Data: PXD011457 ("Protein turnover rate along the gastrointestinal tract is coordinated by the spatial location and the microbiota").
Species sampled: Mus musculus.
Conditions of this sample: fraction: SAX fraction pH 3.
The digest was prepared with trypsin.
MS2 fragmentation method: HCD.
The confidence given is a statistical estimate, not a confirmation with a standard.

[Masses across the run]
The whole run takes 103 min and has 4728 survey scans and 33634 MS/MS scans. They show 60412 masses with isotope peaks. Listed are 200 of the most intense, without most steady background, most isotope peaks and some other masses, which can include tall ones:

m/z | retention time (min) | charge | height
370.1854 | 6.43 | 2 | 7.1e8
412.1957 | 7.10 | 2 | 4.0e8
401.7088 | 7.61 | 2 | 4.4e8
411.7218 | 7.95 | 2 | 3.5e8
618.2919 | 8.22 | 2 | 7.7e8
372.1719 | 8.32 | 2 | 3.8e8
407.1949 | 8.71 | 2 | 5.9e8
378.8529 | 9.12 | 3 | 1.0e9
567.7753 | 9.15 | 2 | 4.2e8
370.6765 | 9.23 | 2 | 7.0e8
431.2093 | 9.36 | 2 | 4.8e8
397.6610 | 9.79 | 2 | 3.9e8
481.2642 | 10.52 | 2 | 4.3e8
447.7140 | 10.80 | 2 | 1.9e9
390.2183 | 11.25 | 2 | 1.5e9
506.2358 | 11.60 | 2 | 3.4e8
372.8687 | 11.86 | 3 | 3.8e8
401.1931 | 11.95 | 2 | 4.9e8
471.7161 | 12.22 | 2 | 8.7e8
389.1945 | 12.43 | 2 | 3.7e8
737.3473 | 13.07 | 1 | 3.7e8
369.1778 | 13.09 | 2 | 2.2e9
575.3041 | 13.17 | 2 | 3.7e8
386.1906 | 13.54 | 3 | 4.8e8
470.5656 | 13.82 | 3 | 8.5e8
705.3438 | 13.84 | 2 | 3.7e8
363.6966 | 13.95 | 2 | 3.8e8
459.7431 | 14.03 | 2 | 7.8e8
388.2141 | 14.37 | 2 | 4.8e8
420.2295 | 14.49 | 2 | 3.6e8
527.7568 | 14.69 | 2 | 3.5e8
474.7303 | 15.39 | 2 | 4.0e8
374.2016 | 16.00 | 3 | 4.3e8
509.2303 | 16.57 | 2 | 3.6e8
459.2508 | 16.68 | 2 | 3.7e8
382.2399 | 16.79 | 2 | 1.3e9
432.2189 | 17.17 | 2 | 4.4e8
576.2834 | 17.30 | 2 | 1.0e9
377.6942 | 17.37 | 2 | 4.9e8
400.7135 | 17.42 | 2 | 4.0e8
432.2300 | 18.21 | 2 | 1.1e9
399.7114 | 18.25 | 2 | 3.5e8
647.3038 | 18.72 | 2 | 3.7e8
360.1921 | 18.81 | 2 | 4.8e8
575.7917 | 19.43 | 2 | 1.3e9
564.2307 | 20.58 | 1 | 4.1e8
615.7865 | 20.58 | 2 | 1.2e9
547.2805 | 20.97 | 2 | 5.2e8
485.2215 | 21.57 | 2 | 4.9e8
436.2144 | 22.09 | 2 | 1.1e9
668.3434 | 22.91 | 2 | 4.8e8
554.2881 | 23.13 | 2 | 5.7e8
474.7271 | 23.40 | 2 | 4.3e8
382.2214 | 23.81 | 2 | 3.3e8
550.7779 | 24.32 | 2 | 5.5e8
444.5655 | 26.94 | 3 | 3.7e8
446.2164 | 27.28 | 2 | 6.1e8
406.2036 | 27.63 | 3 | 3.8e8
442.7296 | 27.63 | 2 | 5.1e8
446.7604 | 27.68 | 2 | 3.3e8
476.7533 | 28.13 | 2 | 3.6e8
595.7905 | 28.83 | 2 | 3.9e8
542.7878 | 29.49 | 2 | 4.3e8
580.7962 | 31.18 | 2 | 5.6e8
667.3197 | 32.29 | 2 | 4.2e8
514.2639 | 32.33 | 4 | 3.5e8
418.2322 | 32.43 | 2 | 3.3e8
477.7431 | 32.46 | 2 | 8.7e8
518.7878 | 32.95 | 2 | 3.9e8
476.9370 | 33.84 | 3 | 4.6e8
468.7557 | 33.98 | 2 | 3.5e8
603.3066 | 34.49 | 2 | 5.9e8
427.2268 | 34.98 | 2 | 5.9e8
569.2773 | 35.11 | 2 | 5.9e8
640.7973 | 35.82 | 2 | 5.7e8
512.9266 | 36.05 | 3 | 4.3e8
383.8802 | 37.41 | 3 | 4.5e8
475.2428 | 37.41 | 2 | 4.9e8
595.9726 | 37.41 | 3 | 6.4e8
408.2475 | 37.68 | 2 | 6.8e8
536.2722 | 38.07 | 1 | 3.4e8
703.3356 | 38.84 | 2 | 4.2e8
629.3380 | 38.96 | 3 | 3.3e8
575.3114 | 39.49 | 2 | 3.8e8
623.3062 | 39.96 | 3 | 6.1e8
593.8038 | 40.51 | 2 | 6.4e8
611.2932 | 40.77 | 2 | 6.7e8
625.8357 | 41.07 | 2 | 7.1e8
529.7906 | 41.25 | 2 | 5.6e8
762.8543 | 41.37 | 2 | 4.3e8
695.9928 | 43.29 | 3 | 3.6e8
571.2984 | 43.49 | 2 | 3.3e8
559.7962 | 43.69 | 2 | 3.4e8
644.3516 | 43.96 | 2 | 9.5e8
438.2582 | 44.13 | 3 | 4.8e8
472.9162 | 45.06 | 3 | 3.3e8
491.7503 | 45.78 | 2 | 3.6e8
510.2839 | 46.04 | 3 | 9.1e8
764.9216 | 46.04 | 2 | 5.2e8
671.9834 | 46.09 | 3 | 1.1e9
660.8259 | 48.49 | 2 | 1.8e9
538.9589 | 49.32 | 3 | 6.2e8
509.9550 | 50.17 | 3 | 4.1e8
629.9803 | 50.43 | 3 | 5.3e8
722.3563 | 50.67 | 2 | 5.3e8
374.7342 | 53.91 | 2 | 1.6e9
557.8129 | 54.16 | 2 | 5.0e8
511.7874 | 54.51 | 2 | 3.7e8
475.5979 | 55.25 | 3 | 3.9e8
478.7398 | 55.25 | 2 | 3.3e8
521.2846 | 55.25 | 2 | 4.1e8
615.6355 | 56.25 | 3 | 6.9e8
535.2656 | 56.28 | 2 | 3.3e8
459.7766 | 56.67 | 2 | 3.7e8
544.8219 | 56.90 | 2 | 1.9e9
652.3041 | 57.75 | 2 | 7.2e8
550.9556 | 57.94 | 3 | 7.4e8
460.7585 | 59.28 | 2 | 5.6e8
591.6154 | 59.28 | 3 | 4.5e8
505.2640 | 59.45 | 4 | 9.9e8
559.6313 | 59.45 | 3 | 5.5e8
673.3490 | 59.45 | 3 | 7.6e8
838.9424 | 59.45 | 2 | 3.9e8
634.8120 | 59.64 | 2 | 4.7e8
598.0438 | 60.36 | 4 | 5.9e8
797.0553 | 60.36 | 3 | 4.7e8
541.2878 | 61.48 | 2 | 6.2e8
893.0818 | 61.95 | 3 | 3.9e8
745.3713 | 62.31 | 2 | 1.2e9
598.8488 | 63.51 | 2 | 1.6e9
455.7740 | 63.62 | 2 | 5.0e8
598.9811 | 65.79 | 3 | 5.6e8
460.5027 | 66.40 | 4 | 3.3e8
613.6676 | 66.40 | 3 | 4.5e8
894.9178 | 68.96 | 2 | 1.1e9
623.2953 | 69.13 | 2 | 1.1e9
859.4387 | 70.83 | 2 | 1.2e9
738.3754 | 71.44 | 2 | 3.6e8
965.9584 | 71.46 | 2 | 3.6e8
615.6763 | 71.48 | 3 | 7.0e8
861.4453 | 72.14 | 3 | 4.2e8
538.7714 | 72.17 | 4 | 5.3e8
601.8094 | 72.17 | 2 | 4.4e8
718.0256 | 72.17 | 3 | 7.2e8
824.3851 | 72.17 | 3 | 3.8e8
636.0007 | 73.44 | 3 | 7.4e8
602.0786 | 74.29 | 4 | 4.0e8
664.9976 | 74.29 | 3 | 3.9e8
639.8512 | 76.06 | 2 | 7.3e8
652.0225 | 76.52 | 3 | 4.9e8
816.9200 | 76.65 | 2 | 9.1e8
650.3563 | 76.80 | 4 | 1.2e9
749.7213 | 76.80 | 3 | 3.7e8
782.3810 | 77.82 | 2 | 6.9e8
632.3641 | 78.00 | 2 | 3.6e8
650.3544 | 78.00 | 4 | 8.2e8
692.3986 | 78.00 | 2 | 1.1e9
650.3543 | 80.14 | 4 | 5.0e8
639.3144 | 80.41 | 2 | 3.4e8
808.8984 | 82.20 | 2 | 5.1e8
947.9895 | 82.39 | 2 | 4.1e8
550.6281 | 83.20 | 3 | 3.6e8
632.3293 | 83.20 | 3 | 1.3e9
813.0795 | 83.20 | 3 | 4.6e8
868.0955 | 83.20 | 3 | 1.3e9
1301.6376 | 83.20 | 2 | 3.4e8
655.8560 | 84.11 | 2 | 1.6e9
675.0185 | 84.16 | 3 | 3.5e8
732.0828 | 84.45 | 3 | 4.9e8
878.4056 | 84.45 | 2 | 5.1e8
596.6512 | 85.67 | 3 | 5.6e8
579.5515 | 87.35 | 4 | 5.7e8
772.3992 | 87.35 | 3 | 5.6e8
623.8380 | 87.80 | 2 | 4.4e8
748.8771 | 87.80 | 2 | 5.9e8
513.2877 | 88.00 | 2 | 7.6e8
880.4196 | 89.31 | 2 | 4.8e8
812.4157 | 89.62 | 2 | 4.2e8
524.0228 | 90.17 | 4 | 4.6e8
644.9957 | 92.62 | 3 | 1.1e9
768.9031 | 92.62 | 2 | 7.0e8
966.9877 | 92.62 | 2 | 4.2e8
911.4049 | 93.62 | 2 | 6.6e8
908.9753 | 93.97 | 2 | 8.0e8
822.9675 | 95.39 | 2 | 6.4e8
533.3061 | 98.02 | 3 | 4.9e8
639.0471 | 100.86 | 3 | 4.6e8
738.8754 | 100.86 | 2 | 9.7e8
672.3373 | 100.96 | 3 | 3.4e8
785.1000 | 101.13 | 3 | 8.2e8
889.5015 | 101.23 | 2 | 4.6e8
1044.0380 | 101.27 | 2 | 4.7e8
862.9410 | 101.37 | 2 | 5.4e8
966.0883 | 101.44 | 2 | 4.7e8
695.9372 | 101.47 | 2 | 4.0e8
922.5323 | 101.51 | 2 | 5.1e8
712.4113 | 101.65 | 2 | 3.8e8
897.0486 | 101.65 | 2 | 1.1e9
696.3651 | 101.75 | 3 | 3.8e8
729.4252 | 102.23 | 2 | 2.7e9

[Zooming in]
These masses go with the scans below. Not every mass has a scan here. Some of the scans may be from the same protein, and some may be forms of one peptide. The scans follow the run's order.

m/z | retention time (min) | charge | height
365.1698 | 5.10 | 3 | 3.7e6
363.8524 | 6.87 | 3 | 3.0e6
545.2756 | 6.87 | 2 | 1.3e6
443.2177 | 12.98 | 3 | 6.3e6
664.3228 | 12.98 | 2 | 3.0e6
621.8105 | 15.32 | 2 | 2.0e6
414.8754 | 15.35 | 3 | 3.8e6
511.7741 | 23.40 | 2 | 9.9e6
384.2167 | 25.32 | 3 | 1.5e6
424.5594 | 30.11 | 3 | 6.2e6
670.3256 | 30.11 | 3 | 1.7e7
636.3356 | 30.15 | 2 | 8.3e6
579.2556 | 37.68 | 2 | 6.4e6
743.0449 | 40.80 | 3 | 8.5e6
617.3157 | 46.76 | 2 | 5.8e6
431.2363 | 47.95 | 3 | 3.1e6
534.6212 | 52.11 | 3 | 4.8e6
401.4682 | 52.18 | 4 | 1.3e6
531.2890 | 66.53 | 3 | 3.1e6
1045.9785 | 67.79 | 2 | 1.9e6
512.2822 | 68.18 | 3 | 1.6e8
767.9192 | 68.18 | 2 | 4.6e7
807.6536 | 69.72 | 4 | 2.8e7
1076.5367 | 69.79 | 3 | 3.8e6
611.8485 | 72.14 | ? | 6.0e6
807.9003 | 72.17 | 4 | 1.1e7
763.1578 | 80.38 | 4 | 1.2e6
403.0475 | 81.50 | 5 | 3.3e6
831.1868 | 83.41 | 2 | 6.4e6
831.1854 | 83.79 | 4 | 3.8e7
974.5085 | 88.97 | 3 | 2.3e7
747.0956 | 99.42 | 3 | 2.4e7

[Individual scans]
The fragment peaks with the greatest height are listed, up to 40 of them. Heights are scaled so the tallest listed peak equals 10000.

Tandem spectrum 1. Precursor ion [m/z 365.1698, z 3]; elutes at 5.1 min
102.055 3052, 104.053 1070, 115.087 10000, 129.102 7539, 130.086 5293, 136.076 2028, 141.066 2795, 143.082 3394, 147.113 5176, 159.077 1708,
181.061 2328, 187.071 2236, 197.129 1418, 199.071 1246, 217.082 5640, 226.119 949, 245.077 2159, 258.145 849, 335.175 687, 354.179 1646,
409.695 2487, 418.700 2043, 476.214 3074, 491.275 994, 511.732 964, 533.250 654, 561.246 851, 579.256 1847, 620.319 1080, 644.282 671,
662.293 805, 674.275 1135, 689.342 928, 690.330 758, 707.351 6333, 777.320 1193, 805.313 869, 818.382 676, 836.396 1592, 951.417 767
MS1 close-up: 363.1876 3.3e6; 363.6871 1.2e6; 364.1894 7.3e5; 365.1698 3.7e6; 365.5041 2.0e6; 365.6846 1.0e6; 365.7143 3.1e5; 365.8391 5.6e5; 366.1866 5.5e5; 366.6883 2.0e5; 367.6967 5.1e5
Matched peaks:
- immonium E, 102.055
- immonium M, 104.053
- a2, 115.087
- y1-H2O, 129.102
- y1-NH3, 130.086
- b2, 143.082
- y1, 147.113
- internal AD-CO, 159.077
- internal AD, 187.071
- internal ES-H2O, 199.071
- internal ES, 217.082
- internal DE, 245.077
- y3, 335.175
- y6++, 354.179
- y7-H2O++, 409.695
- y7++, 418.700
- y8++, 476.214
- y4, 491.275
- y9++, 511.732
- y5, 620.319
- y6-H2O, 689.342
- y6-NH3, 690.330
- y6, 707.351
- y7-H2O, 818.382
- y7, 836.396
- y8, 951.417
Interpretation: AADESERGMK
Posterior probability: 0.99
Source protein: Tropomyosin alpha-1 chain (Tpm1, P58771) (or a close relative)

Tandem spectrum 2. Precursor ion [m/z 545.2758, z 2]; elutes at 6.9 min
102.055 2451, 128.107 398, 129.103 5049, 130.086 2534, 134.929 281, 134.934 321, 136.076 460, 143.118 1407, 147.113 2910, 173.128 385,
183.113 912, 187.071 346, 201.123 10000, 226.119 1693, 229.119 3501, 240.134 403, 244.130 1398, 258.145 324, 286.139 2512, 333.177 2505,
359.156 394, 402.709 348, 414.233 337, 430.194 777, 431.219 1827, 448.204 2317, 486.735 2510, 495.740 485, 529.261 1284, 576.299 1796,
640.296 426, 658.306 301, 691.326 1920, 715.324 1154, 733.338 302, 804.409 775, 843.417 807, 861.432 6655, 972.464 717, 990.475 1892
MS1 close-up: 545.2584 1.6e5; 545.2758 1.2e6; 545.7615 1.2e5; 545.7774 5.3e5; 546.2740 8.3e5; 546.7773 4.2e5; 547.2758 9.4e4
Matched peaks:
- immonium E, 102.055
- y1-H2O, 129.103
- y1-NH3, 130.086
- y1, 147.113
- internal EG, 187.071
- a2, 201.123
- b2, 229.119
- internal DK, 244.130
- a3, 258.145
- b3, 286.139
- y3, 333.177
- internal DKD, 359.156
- y7++, 402.709
- internal GLDK, 414.233
- y4-H2O, 430.194
- y8++, 431.219
- y4, 448.204
- y9-H2O++, 486.735
- y9++, 495.740
- y5, 576.299
- y6, 691.326
- y7, 804.409
- y8-H2O, 843.417
- y8, 861.432
- y9-H2O, 972.464
- y9, 990.475
Interpretation: VEGLDKDGEK
Posterior probability: 0.99
Source protein: Alpha-2-macroglobulin receptor-associated protein (Lrpap1, P55302)

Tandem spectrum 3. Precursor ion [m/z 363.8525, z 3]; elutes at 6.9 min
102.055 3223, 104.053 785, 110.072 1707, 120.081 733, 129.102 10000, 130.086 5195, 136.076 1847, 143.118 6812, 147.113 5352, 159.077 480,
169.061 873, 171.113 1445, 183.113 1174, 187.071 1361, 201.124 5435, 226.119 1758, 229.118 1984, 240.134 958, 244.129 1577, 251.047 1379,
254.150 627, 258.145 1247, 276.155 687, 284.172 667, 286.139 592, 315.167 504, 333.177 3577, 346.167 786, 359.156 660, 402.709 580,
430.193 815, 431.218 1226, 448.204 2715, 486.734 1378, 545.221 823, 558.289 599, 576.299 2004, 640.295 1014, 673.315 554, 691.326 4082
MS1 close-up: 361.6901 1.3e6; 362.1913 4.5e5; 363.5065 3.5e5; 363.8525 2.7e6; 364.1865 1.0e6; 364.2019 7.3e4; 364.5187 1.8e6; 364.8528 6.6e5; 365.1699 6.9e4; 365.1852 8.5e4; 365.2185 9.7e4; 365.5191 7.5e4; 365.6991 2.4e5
The same neutral mass as scan 2, at another charge and at about the same time. Shared peaks include that scan's b3, y1, y3, y4, y5, y6, y7++ and y8++.
Matched peaks:
- immonium E, 102.055
- y1-H2O, 129.102
- y1-NH3, 130.086
- internal GL-CO, 143.118
- y1, 147.113
- internal EG-CO, 159.077
- internal EG-H2O, 169.061
- internal GL, 171.113
- internal EG, 187.071
- a2, 201.124
- b2, 229.118
- internal DK, 244.129
- a3, 258.145
- y2, 276.155
- b3, 286.139
- y3-H2O, 315.167
- y3, 333.177
- y6++, 346.167
- internal DKD, 359.156
- y7++, 402.709
- y4-H2O, 430.193
- y8++, 431.218
- y4, 448.204
- y9-H2O++, 486.734
- y5-H2O, 558.289
- y5, 576.299
- y6-H2O, 673.315
- y6, 691.326
Interpretation: VEGLDKDGEK
Posterior probability: 0.99
Source protein: Alpha-2-macroglobulin receptor-associated protein (Lrpap1, P55302)

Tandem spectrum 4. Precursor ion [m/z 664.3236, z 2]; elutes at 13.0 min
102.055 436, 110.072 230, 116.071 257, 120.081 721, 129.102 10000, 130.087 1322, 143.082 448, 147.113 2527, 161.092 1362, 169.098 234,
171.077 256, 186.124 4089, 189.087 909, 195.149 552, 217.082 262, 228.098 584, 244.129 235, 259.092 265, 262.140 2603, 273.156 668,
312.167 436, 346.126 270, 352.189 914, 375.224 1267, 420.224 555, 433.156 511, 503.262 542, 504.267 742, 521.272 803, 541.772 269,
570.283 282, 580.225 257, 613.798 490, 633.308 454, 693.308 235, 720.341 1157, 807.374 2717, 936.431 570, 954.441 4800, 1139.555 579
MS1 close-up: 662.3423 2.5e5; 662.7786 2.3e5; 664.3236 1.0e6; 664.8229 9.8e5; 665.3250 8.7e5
Matched peaks:
- immonium E, 102.055
- immonium F, 120.081
- y1-H2O, 129.102
- y1-NH3, 130.087
- y1, 147.113
- a2, 161.092
- b2-H2O, 171.077
- internal GK, 186.124
- b2, 189.087
- internal SE, 217.082
- b3-H2O, 228.098
- y2-H2O, 244.129
- internal EE, 259.092
- y2, 262.140
- internal SGK, 273.156
- internal SEE, 346.126
- y3, 375.224
- internal SGKF, 420.224
- internal SSEE, 433.156
- b5-H2O, 503.262
- y4, 504.267
- b5, 521.272
- y9++, 541.772
- y10++, 570.283
- y11++, 613.798
- y5, 633.308
- y6, 720.341
- y7, 807.374
- y8-H2O, 936.431
- y8, 954.441
- y10, 1139.555
Interpretation: TSGKFSSEELDK
Posterior probability: 0.99
Source protein: Alpha-2-macroglobulin receptor-associated protein (Lrpap1, P55302)

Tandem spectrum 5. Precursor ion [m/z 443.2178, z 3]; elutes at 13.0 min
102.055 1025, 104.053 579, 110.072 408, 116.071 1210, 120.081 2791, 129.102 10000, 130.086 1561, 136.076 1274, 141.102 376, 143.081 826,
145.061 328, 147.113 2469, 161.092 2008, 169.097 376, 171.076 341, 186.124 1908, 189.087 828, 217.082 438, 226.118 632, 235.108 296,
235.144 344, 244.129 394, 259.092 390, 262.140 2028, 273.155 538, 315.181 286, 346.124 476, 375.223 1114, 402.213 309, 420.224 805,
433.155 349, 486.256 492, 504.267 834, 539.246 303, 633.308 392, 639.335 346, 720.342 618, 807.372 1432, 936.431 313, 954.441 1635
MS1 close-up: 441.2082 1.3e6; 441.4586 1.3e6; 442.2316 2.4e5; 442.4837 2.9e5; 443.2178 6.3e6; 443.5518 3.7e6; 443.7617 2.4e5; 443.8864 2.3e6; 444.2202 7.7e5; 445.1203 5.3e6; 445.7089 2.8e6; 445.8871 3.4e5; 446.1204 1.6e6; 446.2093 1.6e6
The same neutral mass as scan 4, in a different charge state and at about the same time. The peaks in common include that scan's y1, y2, y3, y4, y5, y6, y7 and y8.
Matched peaks:
- immonium E, 102.055
- immonium F, 120.081
- y1-H2O, 129.102
- y1-NH3, 130.086
- internal SG, 145.061
- y1, 147.113
- a2, 161.092
- b2-H2O, 171.076
- internal GK, 186.124
- b2, 189.087
- internal SE, 217.082
- internal FS, 235.108
- y2-H2O, 244.129
- internal EE, 259.092
- y2, 262.140
- internal SGK, 273.155
- internal SEE, 346.124
- y3, 375.223
- internal SGKF, 420.224
- internal SSEE, 433.155
- y4-H2O, 486.256
- y4, 504.267
- y5, 633.308
- y6, 720.342
- y7, 807.372
- y8-H2O, 936.431
- y8, 954.441
Interpretation: TSGKFSSEELDK
Posterior probability: 0.99
Source protein: Alpha-2-macroglobulin receptor-associated protein (Lrpap1, P55302)

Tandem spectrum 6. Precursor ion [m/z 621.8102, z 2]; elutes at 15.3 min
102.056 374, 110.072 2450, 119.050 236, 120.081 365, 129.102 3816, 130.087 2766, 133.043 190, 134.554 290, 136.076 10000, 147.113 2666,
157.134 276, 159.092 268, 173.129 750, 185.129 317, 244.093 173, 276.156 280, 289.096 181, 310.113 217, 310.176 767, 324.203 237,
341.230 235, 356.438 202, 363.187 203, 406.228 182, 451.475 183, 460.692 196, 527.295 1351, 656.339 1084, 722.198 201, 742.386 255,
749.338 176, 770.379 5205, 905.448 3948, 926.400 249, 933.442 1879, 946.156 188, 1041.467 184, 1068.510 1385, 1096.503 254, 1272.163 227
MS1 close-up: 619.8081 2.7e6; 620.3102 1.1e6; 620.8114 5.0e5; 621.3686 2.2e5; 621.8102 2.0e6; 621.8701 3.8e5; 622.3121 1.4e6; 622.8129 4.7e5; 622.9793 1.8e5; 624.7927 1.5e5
Matched peaks:
- immonium E, 102.056
- y1-H2O, 129.102
- y1-NH3, 130.087
- immonium Y, 136.076
- y1, 147.113
- a2, 157.134
- b2, 185.129
- internal EN, 244.093
- y2, 310.176
- b3-NH3, 324.203
- b3, 341.230
- b5, 527.295
- b6, 656.339
- a7, 742.386
- b7, 770.379
- a8, 905.448
- b8, 933.442
- y8-NH3, 1041.467
- a9, 1068.510
- b9, 1096.503
Interpretation: ALRADENYYK
Posterior probability: 0.99
Source protein: Tyrosine-protein kinase SYK (Syk, P48025)

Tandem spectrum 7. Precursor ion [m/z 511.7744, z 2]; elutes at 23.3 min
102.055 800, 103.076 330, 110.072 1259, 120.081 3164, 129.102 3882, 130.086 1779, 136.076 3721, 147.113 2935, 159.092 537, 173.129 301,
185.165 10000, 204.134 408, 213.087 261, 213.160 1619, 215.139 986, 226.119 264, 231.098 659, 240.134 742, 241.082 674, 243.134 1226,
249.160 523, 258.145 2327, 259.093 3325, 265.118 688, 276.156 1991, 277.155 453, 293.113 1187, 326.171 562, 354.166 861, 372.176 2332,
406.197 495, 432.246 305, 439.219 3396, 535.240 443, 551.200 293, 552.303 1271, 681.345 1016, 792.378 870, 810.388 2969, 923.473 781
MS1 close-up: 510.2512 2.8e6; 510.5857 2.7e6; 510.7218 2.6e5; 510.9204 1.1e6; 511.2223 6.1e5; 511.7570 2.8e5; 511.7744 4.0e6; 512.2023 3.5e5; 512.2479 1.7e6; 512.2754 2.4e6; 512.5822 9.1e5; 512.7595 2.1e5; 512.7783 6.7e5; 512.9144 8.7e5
Matched peaks:
- immonium E, 102.055
- y1-H2O, 129.102
- y1-NH3, 130.086
- immonium Y, 136.076
- y1, 147.113
- a2, 185.165
- b2, 213.160
- internal IE-CO, 215.139
- internal EE-CO, 231.098
- internal EE-H2O, 241.082
- internal IE, 243.134
- internal IY-CO, 249.160
- y2-H2O, 258.145
- internal EE, 259.093
- internal YE-CO, 265.118
- y2, 276.156
- internal IY, 277.155
- internal YE, 293.113
- internal IEE-H2O, 354.166
- internal IEE, 372.176
- internal EIY, 406.197
- y3, 439.219
- internal EEIY, 535.240
- y4, 552.303
- y5, 681.345
- y6-H2O, 792.378
- y6, 810.388
- y7, 923.473
Interpretation: VIEEIYEK
Posterior probability: 0.99
Source protein: RNA helicase aquarius (Aqr, Q8CFQ3)

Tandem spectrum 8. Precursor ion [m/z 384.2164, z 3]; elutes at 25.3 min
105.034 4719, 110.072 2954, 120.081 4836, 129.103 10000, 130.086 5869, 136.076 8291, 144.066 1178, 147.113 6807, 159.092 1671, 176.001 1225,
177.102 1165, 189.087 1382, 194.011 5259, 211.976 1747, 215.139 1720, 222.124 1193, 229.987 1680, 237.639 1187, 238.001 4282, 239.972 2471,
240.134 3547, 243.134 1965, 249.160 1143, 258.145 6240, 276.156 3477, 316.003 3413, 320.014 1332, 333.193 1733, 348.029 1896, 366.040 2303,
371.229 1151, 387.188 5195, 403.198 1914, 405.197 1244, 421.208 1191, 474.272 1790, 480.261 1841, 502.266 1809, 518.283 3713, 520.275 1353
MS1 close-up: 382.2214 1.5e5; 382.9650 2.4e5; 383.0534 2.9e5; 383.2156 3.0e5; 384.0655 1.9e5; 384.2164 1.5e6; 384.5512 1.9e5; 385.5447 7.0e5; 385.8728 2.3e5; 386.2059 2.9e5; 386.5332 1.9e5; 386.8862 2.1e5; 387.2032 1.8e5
Matched peaks:
- y1-H2O, 129.103
- y1-NH3, 130.086
- immonium Y, 136.076
- y1, 147.113
- internal LE-CO, 215.139
- b2-H2O, 240.134
- internal LE, 243.134
- b2, 258.145
- y2, 276.156
- y3-H2O, 387.188
- b3-H2O, 403.198
- y3, 405.197
- b3, 421.208
- b4-H2O, 502.266
- y4, 518.283
- b4, 520.275
Interpretation: EKYVLLEEK
Posterior probability: 0.99
Source protein: Alpha-2-macroglobulin receptor-associated protein (Lrpap1, P55302)

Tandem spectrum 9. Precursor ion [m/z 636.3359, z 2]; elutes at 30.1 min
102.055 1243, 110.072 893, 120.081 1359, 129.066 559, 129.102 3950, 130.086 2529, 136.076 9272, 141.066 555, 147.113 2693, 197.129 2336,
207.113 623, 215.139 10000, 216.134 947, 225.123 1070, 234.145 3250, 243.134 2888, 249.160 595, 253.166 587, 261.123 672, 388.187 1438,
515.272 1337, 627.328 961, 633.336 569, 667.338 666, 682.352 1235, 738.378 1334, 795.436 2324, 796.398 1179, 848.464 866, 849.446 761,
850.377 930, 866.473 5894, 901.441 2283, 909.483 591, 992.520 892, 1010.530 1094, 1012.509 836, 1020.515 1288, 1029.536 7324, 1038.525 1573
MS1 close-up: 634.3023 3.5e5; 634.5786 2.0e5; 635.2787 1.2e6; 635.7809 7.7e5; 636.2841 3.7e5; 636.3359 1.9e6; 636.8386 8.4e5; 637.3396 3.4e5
Matched peaks:
- a1, 102.055
- y1-H2O, 129.102
- y1-NH3, 130.086
- immonium Y, 136.076
- y1, 147.113
- a2, 215.139
- y2-H2O, 216.134
- b2-H2O, 225.123
- y2, 234.145
- b2, 243.134
- b3-H2O, 388.187
- y8++, 515.272
- prec-H2O++, 627.328
- y5, 682.352
- y6, 795.436
- y7-H2O, 848.464
- y7-NH3, 849.446
- y7, 866.473
- b7, 909.483
- a8, 1010.530
- y8-NH3, 1012.509
- b8-H2O, 1020.515
- y8, 1029.536
- b8, 1038.525
Interpretation: ELYALRYESK
Posterior probability: 0.99
Source protein: Proteasome inhibitor PI31 subunit (Psmf1, Q8BHL8)

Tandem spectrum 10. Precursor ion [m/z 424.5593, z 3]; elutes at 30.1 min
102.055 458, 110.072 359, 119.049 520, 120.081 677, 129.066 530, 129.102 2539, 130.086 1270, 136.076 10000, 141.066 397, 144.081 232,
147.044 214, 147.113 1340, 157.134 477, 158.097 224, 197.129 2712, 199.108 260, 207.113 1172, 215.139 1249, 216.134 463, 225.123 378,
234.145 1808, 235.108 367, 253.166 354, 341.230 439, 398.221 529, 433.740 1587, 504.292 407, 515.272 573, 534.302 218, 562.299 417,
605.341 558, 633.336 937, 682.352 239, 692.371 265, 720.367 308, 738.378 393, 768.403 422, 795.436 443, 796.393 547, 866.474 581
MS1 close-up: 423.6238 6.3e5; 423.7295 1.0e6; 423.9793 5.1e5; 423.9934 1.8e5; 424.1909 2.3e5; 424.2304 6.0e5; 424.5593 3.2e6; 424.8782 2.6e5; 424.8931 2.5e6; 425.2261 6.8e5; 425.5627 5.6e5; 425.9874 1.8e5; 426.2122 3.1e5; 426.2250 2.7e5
Same neutral mass as scan 9, at another charge and at about the same time. The peaks in common include that scan's y1, y2, y5, y6, y7 and y8++.
Matched peaks:
- a1, 102.055
- y1-H2O, 129.102
- y1-NH3, 130.086
- immonium Y, 136.076
- y1, 147.113
- internal YA-CO, 207.113
- a2, 215.139
- y2-H2O, 216.134
- b2-H2O, 225.123
- y2, 234.145
- internal YA, 235.108
- internal ALR, 341.230
- y6++, 398.221
- y7++, 433.740
- internal YALR, 504.292
- y8++, 515.272
- internal LRYE, 562.299
- y5, 682.352
- y6, 795.436
- y7, 866.474
Interpretation: ELYALRYESK
Posterior probability: 0.99
Source protein: Proteasome inhibitor PI31 subunit (Psmf1, Q8BHL8)

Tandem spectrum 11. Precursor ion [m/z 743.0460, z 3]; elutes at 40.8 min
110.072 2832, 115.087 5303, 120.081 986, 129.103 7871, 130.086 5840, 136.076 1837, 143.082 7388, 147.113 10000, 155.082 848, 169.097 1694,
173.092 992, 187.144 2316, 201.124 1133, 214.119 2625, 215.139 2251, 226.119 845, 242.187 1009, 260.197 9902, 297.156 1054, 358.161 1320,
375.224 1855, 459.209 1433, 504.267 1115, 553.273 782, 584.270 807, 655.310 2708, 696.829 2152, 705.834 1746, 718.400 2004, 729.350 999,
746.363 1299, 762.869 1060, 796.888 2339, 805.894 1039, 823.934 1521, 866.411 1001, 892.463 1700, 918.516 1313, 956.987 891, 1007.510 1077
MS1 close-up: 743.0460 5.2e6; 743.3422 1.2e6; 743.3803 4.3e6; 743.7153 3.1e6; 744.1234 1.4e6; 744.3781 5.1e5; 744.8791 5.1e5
Matched peaks:
- immonium H, 110.072
- a2, 115.087
- y1-H2O, 129.103
- y1-NH3, 130.086
- b2, 143.082
- y1, 147.113
- internal AT-H2O, 155.082
- internal AT, 173.092
- internal TL-CO, 187.144
- internal TV, 201.124
- b3, 214.119
- internal TL, 215.139
- y2-H2O, 242.187
- y2, 260.197
- b4-H2O, 297.156
- internal ELD, 358.161
- y3, 375.224
- internal ELDT, 459.209
- y4, 504.267
- b12++, 655.310
- b13-H2O++, 696.829
- b13++, 705.834
- y6, 718.400
- b14-H2O++, 746.363
- b15-H2O++, 796.888
- b15++, 805.894
- y14++, 823.934
- y15++, 892.463
- y8, 918.516
- y16++, 956.987
- y17++, 1007.510
Interpretation: AAATEHSQRELDTVTLEDIK
Posterior probability: 0.99
Source protein: 26S proteasome non-ATPase regulatory subunit 3 (Psmd3, P14685)

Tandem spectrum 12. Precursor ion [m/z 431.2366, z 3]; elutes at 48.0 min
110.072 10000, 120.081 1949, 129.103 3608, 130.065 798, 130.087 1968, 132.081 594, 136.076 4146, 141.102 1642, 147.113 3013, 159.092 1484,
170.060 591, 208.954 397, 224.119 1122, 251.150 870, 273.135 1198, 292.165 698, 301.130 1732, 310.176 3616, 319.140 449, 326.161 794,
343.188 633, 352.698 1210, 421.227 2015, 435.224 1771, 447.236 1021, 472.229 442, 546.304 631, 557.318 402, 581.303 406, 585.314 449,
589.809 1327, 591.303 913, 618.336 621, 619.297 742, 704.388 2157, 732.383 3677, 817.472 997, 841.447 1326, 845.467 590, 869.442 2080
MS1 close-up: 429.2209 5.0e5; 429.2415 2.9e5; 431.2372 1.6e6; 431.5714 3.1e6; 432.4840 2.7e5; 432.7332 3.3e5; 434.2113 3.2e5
Matched peaks:
- immonium H, 110.072
- immonium F, 120.081
- y1-H2O, 129.103
- y1-NH3, 130.087
- immonium Y, 136.076
- y1, 147.113
- immonium W, 159.092
- y3++, 224.119
- internal LH, 251.150
- internal HY-CO, 273.135
- y2-H2O, 292.165
- internal HY, 301.130
- y2, 310.176
- internal WR, 343.188
- y3, 447.236
- internal WRE, 472.229
- internal REFL, 546.304
- a4, 557.318
- b4, 585.314
- y8++, 589.809
- internal WREF, 619.297
- a5, 704.388
- b5, 732.383
- a6, 817.472
- b6, 845.467
Interpretation: LWREFLHYK
Posterior probability: 0.99
Source protein: Alpha-2-macroglobulin receptor-associated protein (Lrpap1, P55302)

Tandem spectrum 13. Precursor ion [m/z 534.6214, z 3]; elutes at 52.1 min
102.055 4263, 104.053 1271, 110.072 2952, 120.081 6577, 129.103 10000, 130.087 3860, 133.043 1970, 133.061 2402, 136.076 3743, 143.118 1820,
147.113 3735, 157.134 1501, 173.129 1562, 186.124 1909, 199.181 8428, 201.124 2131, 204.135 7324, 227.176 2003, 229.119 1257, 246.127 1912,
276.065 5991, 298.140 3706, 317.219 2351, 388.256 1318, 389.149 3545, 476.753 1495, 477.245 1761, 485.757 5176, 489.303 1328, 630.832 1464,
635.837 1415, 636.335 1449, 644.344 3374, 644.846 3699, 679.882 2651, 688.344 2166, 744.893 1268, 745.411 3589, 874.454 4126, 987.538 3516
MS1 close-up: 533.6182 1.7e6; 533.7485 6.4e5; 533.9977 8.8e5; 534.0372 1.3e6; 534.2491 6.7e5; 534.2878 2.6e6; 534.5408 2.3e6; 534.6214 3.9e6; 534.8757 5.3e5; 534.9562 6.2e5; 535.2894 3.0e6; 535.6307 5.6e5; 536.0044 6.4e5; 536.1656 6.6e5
Matched peaks:
- immonium E, 102.055
- immonium H, 110.072
- immonium F, 120.081
- y1-H2O, 129.103
- y1-NH3, 130.087
- immonium C(cam), 133.043
- y1, 147.113
- a2, 199.181
- y2-NH3, 201.124
- b2, 227.176
- internal LD, 229.119
- internal DC(+57.02), 276.065
- internal LDC(+57.02), 389.149
- y8-NH3++, 485.757
- y10++, 630.832
- y11++, 688.344
- y6, 745.411
- y7, 874.454
- y8, 987.538
Interpretation: LLDC(+57.02)LLESHRFAK
Posterior probability: 0.99
Source protein: Brefeldin A-inhibited guanine nucleotide-exchange protein 1 (Arfgef1, G3X9K3)

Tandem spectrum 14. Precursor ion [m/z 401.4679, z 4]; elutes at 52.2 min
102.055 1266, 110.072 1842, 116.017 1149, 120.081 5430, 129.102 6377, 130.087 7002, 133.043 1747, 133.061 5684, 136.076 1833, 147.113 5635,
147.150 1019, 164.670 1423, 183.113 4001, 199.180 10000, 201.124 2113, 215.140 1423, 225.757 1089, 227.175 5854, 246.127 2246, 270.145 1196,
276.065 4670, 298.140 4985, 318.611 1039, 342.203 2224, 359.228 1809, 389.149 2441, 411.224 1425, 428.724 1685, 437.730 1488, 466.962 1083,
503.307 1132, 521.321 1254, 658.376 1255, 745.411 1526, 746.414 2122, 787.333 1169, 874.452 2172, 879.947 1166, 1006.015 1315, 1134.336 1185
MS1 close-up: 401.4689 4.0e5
Matched peaks:
- immonium E, 102.055
- immonium H, 110.072
- immonium F, 120.081
- y1-H2O, 129.102
- y1-NH3, 130.087
- immonium C(cam), 133.043
- y1, 147.113
- y3++, 183.113
- a2, 199.180
- y2-NH3, 201.124
- b2, 227.175
- internal DC(+57.02), 276.065
- b3, 342.203
- internal LDC(+57.02), 389.149
- y7-H2O++, 428.724
- y7++, 437.730
- y4-H2O, 503.307
- y4, 521.321
- y5, 658.376
- y6, 745.411
- y6 13C, 746.414
- y7, 874.452
Interpretation: LLDC(+57.02)LLESHRFAK with an M+1 precursor
Posterior probability: 0.99
Source protein: Brefeldin A-inhibited guanine nucleotide-exchange protein 1 (Arfgef1, G3X9K3)

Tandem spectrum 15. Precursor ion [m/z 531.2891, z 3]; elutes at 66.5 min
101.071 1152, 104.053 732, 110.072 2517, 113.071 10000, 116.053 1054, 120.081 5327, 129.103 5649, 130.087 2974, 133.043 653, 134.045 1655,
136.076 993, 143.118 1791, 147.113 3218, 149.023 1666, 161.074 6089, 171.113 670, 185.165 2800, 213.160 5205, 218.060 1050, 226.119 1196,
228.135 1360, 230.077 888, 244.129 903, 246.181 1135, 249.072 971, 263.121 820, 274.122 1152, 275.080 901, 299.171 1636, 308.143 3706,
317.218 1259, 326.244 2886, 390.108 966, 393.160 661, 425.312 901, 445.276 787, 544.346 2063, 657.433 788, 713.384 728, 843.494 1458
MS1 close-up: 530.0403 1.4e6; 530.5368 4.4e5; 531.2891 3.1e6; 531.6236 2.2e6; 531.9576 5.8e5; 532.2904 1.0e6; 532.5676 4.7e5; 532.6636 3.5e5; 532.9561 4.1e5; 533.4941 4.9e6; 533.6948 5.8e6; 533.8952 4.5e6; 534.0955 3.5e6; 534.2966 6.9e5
Matched peaks:
- immonium Q, 101.071
- immonium M, 104.053
- immonium F, 120.081
- y1-H2O, 129.103
- y1-NH3, 130.087
- y1, 147.113
- a1, 161.074
- y2, 246.181
- internal VQA, 299.171
- a2, 308.143
- y3, 317.218
- b3, 393.160
- y4, 445.276
- y5, 544.346
- y6, 657.433
- y8, 843.494
Interpretation: (+57.02)-MFGIDKDAIVQAVK
Posterior probability: 0.70
Source protein: Transketolase (Tkt, P40142), if the peptide is right

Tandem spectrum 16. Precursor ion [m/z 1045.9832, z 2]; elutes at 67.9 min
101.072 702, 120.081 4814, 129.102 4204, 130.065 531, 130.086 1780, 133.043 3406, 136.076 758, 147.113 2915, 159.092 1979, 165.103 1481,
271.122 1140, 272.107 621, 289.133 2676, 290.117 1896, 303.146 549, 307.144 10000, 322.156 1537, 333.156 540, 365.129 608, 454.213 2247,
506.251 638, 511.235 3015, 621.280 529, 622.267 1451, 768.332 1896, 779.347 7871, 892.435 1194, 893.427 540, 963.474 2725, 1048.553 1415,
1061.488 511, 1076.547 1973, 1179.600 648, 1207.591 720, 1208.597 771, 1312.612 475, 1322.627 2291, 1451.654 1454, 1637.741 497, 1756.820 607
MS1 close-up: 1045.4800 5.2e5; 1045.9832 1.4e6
Matched peaks:
- immonium Q, 101.072
- immonium F, 120.081
- y1-H2O, 129.102
- y1-NH3, 130.086
- immonium C(cam), 133.043
- immonium Y, 136.076
- y1, 147.113
- immonium W, 159.092
- y2-H2O, 289.133
- y2-NH3, 290.117
- y2, 307.144
- a2, 322.156
- internal QGF, 333.156
- internal GFC(+57.02), 365.129
- y3, 454.213
- b3, 506.251
- y4, 511.235
- y5-NH3, 622.267
- y6, 768.332
- b6, 779.347
- b7, 892.435
- b8, 963.474
- a9, 1048.553
- b9, 1076.547
- a10, 1179.600
- b10, 1207.591
- b10 13C, 1208.597
- b11, 1322.627
- b12, 1451.654
Interpretation: WYRTGDIALMDEQGFC(+57.02)K with an M+1 precursor
Posterior probability: 0.99
Source protein: Medium-chain acyl-CoA ligase ACSF2, mitochondrial (Acsf2, Q8VCW8)

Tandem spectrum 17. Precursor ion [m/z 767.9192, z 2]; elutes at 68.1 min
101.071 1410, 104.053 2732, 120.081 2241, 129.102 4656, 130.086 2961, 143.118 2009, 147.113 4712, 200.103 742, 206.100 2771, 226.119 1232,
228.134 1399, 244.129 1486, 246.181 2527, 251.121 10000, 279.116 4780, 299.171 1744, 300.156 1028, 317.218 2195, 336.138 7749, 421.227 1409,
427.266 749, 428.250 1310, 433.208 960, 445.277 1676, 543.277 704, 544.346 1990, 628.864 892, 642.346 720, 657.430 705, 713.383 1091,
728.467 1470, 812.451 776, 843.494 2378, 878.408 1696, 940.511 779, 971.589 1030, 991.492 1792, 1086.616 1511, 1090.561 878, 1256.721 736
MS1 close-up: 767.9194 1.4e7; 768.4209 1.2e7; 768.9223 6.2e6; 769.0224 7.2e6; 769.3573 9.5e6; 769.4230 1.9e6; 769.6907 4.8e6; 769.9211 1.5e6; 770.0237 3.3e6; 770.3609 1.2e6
Matched peaks:
- immonium Q, 101.071
- immonium M, 104.053
- immonium F, 120.081
- y1-H2O, 129.102
- y1-NH3, 130.086
- y1, 147.113
- internal QA, 200.103
- internal VQ, 228.134
- internal DK, 244.129
- y2, 246.181
- a2, 251.121
- b2, 279.116
- internal VQA, 299.171
- internal DAI, 300.156
- y3, 317.218
- b3, 336.138
- y4-H2O, 427.266
- y4-NH3, 428.250
- internal FGID, 433.208
- y4, 445.277
- y5, 544.346
- y12++, 628.864
- y6, 657.430
- y7, 728.467
- y8, 843.494
- b8, 878.408
- y9, 971.589
- b9, 991.492
- y10, 1086.616
- b10, 1090.561
- y12, 1256.721
Interpretation: MFGIDKDAIVQAVK
Posterior probability: 0.99
Source protein: Transketolase (Tkt, P40142)

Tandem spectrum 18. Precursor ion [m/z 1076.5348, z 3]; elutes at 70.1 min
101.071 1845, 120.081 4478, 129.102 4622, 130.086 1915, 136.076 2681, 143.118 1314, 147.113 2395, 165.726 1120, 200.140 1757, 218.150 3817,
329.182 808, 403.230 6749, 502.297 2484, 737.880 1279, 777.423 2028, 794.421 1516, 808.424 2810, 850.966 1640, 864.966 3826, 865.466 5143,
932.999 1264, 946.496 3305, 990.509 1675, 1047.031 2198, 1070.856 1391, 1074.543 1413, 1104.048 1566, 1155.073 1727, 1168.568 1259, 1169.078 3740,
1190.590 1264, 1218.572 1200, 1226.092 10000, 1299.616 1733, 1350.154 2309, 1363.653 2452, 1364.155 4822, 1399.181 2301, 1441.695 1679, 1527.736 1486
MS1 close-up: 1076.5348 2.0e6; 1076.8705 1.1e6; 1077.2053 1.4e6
Matched peaks:
- immonium Q, 101.071
- immonium F, 120.081
- y1-H2O, 129.102
- y1-NH3, 130.086
- immonium Y, 136.076
- a2, 143.118
- y1, 147.113
- y2-H2O, 200.140
- y2, 218.150
- y3-NH3, 329.182
- y4, 403.230
- y5, 502.297
- y7, 777.423
- b14++, 808.424
- b15++, 864.966
- b15++ 13C, 865.466
- b16++, 946.496
- b18++, 1047.031
- prec-NH3+++, 1070.856
- b9-NH3, 1074.543
- b19++, 1104.048
- b20++, 1168.568
- y21++, 1190.590
- b21++, 1226.092
- b22++, 1299.616
- b23++, 1363.653
- b23++ 13C, 1364.155
- b25++, 1441.695
Interpretation: GIC(+57.02)FIRTSRPENAIIYSNNEDFQVGQAK
Posterior probability: 0.99
Source protein: Transketolase (Tkt, P40142)

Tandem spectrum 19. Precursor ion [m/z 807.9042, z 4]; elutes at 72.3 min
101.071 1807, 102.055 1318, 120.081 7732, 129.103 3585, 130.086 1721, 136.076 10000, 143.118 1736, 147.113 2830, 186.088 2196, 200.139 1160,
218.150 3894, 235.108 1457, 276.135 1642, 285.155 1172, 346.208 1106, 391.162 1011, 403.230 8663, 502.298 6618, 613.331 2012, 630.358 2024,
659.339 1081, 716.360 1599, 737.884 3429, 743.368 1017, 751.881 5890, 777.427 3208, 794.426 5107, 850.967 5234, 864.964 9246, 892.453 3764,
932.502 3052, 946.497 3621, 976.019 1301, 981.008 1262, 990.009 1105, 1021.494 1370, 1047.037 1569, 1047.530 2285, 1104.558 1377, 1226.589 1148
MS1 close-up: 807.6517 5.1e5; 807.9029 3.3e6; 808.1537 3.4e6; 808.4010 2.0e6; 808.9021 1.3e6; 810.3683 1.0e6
Matched peaks:
- immonium Q, 101.071
- immonium E, 102.055
- immonium F, 120.081
- y1-H2O, 129.103
- y1-NH3, 130.086
- immonium Y, 136.076
- a2, 143.118
- y1, 147.113
- internal NA, 186.088
- y2-H2O, 200.139
- y2, 218.150
- internal FQ, 276.135
- internal QVG, 285.155
- y3, 346.208
- internal DFQ, 391.162
- y4, 403.230
- y5, 502.298
- y6-NH3, 613.331
- y6, 630.358
- b11++, 659.339
- b12++, 716.360
- b13-NH3++, 743.368
- b13++, 751.881
- y7, 777.427
- b15++, 864.964
- y8, 892.453
- b16++, 946.497
- b17-H2O++, 981.008
- b17++, 990.009
- y9, 1021.494
- b18++, 1047.037
- b18++ 13C, 1047.530
Interpretation: GIC(+57.02)FIRTSRPENAIIYSNNEDFQVGQAK with an M+1 precursor
Posterior probability: 0.70
Close rivals: GIC(+57.02)FIRTSRPENAIIYSNN(+0.98)EDFQVGQAK 0.10; GIC(+57.02)FIRTSRPENAIIYSN(+0.98)NEDFQVGQAK 0.10
Source protein: Transketolase (Tkt, P40142)

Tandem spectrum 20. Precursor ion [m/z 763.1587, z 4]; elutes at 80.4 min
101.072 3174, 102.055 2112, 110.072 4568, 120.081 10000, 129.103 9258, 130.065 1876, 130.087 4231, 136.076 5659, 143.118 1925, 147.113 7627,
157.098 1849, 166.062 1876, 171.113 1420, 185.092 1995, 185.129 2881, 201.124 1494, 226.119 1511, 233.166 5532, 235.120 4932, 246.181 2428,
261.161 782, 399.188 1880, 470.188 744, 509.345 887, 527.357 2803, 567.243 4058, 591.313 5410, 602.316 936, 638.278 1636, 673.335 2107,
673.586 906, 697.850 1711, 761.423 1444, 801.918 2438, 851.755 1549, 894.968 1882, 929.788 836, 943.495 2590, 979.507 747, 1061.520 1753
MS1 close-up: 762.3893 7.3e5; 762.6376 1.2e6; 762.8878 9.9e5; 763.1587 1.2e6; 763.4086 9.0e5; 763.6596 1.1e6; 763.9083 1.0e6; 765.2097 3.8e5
Matched peaks:
- immonium Q, 101.072
- immonium E, 102.055
- y1-H2O, 129.103
- y1-NH3, 130.087
- immonium Y, 136.076
- y1, 147.113
- internal PSVD, 399.188
- internal PQED, 470.188
- b5-H2O, 509.345
- b5, 527.357
- internal PPQED, 567.243
- y5, 591.313
- internal PPQEDA, 638.278
- y14++, 801.918
- y16++, 894.968
- y17++, 943.495
Interpretation: KILATPPQEDAPSVDIANIRMPTPPSYK
Posterior probability: 0.60
Source protein: Transketolase (Tkt, P40142), if the peptide is right

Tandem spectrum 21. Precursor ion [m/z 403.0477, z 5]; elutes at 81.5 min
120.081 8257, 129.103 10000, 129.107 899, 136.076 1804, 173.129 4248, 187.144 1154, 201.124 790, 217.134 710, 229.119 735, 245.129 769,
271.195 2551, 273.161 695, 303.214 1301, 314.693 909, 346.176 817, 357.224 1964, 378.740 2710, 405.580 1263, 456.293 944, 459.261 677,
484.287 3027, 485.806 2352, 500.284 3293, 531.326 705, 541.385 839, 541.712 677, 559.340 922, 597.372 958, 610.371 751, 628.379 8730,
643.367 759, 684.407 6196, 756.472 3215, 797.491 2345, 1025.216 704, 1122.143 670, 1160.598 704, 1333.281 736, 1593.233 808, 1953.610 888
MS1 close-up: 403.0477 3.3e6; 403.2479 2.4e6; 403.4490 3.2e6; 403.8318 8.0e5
Matched peaks:
- immonium F, 120.081
- y1-H2O, 129.103
- a2, 173.129
- b2, 201.124
- internal PF-CO, 217.134
- internal LD, 229.119
- internal PF, 245.129
- y2, 303.214
- y5++, 314.693
- internal PFT, 346.176
- internal SIR, 357.224
- y6++, 378.740
- y10+++, 405.580
- internal SIRV, 456.293
- internal PFTI, 459.261
- internal RVLD, 484.287
- y8++, 485.806
- y4, 531.326
- y9++, 559.340
- y5-H2O, 610.371
- y5, 628.379
- internal PFTIKP, 684.407
- y6, 756.472
- b7, 797.491
Interpretation: ISIRVLDPFTIKPLDRK
Posterior probability: 0.95
Source protein: Transketolase (Tkt, P40142)

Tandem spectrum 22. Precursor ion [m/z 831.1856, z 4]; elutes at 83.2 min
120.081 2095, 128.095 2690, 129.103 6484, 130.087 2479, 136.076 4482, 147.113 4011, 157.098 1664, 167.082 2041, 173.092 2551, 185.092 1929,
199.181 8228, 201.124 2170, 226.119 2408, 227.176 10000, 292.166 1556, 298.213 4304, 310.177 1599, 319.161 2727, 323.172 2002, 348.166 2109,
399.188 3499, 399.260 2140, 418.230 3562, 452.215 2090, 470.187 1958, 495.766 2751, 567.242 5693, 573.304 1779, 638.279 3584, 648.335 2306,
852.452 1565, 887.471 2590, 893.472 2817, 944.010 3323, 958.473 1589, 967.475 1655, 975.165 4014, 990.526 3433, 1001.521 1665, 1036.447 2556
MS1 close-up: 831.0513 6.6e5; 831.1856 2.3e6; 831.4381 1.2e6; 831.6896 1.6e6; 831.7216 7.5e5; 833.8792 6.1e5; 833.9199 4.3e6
Matched peaks:
- y1-H2O, 129.103
- y1-NH3, 130.087
- immonium Y, 136.076
- y1, 147.113
- internal VG, 157.098
- internal PS-H2O, 167.082
- internal AT, 173.092
- internal PS, 185.092
- a2, 199.181
- internal PQ, 226.119
- b2, 227.176
- internal YK, 292.166
- b3, 298.213
- y3, 319.161
- internal PPQ, 323.172
- internal PSVD, 399.188
- b4, 399.260
- y4, 418.230
- internal PPQE, 452.215
- internal PQED, 470.187
- y9++, 495.766
- internal PPQED, 567.242
- internal PPSYK, 573.304
- internal PPQEDA, 638.279
- y16++, 887.471
- y8, 893.472
- y17++, 944.010
- y9, 990.526
Interpretation: ILATPPQEDAPSVDIANIRMPTPPSYKVGDK with an M+1 precursor
Posterior probability: 0.90
Source protein: Transketolase (Tkt, P40142)

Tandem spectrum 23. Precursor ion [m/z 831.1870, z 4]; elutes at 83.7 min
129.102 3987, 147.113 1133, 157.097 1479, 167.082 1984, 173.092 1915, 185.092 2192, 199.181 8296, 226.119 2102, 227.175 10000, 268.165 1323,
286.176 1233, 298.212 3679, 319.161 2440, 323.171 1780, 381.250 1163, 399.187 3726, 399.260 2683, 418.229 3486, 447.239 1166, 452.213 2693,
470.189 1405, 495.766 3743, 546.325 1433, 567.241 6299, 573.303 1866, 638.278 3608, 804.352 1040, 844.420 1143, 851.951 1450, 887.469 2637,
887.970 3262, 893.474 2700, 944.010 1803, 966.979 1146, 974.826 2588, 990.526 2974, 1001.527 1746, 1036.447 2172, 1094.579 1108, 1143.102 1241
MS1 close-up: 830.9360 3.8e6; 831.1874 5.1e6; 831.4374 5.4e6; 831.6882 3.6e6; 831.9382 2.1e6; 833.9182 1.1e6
Matched peaks:
- y1-H2O, 129.102
- y1, 147.113
- internal VG, 157.097
- internal PS-H2O, 167.082
- internal AT, 173.092
- internal PS, 185.092
- a2, 199.181
- internal PQ, 226.119
- b2, 227.175
- internal LAT-H2O, 268.165
- internal LAT, 286.176
- b3, 298.212
- y3, 319.161
- internal PPQ, 323.171
- b4-H2O, 381.250
- internal PSVD, 399.187
- b4, 399.260
- y4, 418.229
- y8++, 447.239
- internal PPQE, 452.213
- internal PQED, 470.189
- y9++, 495.766
- y5, 546.325
- internal PPQED, 567.241
- internal PPSYK, 573.303
- internal PPQEDA, 638.278
- y15++, 851.951
- y16++, 887.469
- y16++ 13C, 887.970
- y8, 893.474
- y17++, 944.010
- y27+++, 974.826
- y9, 990.526
- b19++, 1001.527
- y20++, 1094.579
- y21++, 1143.102
Interpretation: ILATPPQEDAPSVDIANIRMPTPPSYKVGDK with an M+1 precursor
Posterior probability: 0.99
Source protein: Transketolase (Tkt, P40142)

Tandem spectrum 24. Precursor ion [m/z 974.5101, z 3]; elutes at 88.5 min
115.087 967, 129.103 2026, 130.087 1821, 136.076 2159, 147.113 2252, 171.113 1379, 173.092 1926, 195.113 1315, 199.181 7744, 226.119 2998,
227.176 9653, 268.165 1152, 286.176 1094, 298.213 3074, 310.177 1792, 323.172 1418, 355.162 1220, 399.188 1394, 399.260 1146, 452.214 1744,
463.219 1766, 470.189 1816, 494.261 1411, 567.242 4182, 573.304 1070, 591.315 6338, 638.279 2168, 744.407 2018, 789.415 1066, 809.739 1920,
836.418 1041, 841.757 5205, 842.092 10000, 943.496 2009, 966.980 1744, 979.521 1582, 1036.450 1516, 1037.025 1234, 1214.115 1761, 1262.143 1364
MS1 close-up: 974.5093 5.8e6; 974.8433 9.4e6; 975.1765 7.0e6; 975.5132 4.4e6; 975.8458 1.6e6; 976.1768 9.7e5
Matched peaks:
- y1-H2O, 129.103
- y1-NH3, 130.087
- immonium Y, 136.076
- y1, 147.113
- internal AT, 173.092
- internal PP, 195.113
- a2, 199.181
- internal PQ, 226.119
- b2, 227.176
- internal LAT-H2O, 268.165
- internal LAT, 286.176
- b3, 298.213
- y2, 310.177
- internal PPQ, 323.172
- internal PQE, 355.162
- internal PSVD, 399.188
- b4, 399.260
- y8-NH3++, 452.214
- internal PQED, 470.189
- y4, 494.261
- internal PPQED, 567.242
- y5-H2O, 573.304
- y5, 591.315
- internal PPQEDA, 638.279
- y13++, 744.407
- y7, 789.415
- y17++, 943.496
- y23++, 1262.143
Interpretation: ILATPPQEDAPSVDIANIRMPTPPSYK
Posterior probability: 0.90
Source protein: Transketolase (Tkt, P40142)

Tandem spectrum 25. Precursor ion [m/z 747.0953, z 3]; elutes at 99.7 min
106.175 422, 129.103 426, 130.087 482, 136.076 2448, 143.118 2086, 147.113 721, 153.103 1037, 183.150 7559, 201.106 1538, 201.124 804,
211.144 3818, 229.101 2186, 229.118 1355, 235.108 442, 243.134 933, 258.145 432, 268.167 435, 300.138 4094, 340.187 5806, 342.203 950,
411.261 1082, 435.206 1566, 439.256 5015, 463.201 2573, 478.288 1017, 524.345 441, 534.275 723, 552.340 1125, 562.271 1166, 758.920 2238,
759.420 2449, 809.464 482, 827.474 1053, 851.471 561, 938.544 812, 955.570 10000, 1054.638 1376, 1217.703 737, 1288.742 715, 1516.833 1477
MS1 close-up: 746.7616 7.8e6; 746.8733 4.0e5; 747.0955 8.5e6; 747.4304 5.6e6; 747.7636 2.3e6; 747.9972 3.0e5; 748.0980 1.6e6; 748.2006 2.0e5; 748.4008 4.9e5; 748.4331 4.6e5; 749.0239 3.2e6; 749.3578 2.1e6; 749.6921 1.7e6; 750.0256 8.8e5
Matched peaks:
- y1-H2O, 129.103
- y1-NH3, 130.087
- immonium Y, 136.076
- a2, 143.118
- y1, 147.113
- b2-H2O, 153.103
- y2-NH3, 258.145
- b3, 268.167
- internal PMA, 300.138
- internal PIE, 340.187
- internal IEV, 342.203
- internal PIEV, 439.256
- internal PMAY, 463.201
- y9++, 478.288
- internal PIEVI, 552.340
- internal PMAYV, 562.271
- y14++, 758.920
- y14++ 13C, 759.420
- y9-NH3, 938.544
- y9, 955.570
- y10, 1054.638
- y11, 1217.703
- y12, 1288.742
- y14, 1516.833
Interpretation: GIPIEVIPMAYVPVSRAVAQK with an M+1 precursor
Posterior probability: 0.90
Source protein: Ribose-5-phosphate isomerase (Rpia, P47968)

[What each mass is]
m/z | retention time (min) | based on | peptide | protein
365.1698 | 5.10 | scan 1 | AADESERGMK | Tpm1 (or a close relative)
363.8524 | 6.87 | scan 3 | VEGLDKDGEK | Lrpap1
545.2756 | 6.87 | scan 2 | VEGLDKDGEK | Lrpap1
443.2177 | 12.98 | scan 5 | TSGKFSSEELDK | Lrpap1
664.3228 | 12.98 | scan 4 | TSGKFSSEELDK | Lrpap1
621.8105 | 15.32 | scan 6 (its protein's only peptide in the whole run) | ALRADENYYK | Syk (rests on one peptide)
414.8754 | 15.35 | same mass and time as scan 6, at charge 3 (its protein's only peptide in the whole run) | ALRADENYYK | Syk (rests on one peptide)
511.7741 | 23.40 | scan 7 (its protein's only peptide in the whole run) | VIEEIYEK | Aqr (rests on one peptide)
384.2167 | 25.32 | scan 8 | EKYVLLEEK | Lrpap1
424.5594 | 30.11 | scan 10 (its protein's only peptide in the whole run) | ELYALRYESK | Psmf1 (rests on one peptide)
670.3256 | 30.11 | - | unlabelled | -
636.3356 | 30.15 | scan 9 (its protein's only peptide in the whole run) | ELYALRYESK | Psmf1 (rests on one peptide)
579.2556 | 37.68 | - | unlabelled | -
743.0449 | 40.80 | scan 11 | AAATEHSQRELDTVTLEDIK | Psmd3
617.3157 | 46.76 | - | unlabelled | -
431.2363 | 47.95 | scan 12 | LWREFLHYK | Lrpap1
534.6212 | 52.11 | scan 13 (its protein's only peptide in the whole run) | LLDC(+57.02)LLESHRFAK | Arfgef1 (rests on one peptide)
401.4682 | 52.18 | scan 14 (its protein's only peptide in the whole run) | LLDC(+57.02)LLESHRFAK with an M+1 precursor | Arfgef1 (rests on one peptide)
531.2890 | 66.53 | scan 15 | (+57.02)-MFGIDKDAIVQAVK (uncertain) | Tkt, if the peptide is right
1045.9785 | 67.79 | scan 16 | WYRTGDIALMDEQGFC(+57.02)K with an M+1 precursor | Acsf2
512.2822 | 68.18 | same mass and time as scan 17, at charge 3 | MFGIDKDAIVQAVK | Tkt
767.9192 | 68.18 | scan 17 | MFGIDKDAIVQAVK | Tkt
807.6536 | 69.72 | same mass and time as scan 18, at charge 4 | GIC(+57.02)FIRTSRPENAIIYSNNEDFQVGQAK | Tkt
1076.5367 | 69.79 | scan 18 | GIC(+57.02)FIRTSRPENAIIYSNNEDFQVGQAK | Tkt
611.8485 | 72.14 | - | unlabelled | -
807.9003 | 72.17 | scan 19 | GIC(+57.02)FIRTSRPENAIIYSNNEDFQVGQAK with an M+1 precursor (modification uncertain) | Tkt
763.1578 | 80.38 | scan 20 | KILATPPQEDAPSVDIANIRMPTPPSYK (uncertain) | Tkt, if the peptide is right
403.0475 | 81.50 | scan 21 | ISIRVLDPFTIKPLDRK | Tkt
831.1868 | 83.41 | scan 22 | ILATPPQEDAPSVDIANIRMPTPPSYKVGDK with an M+1 precursor | Tkt
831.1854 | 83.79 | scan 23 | ILATPPQEDAPSVDIANIRMPTPPSYKVGDK with an M+1 precursor | Tkt
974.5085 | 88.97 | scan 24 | ILATPPQEDAPSVDIANIRMPTPPSYK | Tkt
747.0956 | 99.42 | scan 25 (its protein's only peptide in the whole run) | GIPIEVIPMAYVPVSRAVAQK with an M+1 precursor | Rpia (rests on one peptide)

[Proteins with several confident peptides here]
- Scans 2, 3, 4, 5, 8 and 12: 4 peptides of Alpha-2-macroglobulin receptor-associated protein (Lrpap1, P55302). These scans cover residues 101-110, 163-183 and 325-333 of its 360 residues.
- Scans 17, 18, 19, 21, 22, 23 and 24: 5 peptides of Transketolase (Tkt, P40142). These scans cover residues 284-314, 466-493, 527-543 and 604-617 of its 623 residues. Scans 15 and 20 may belong here too.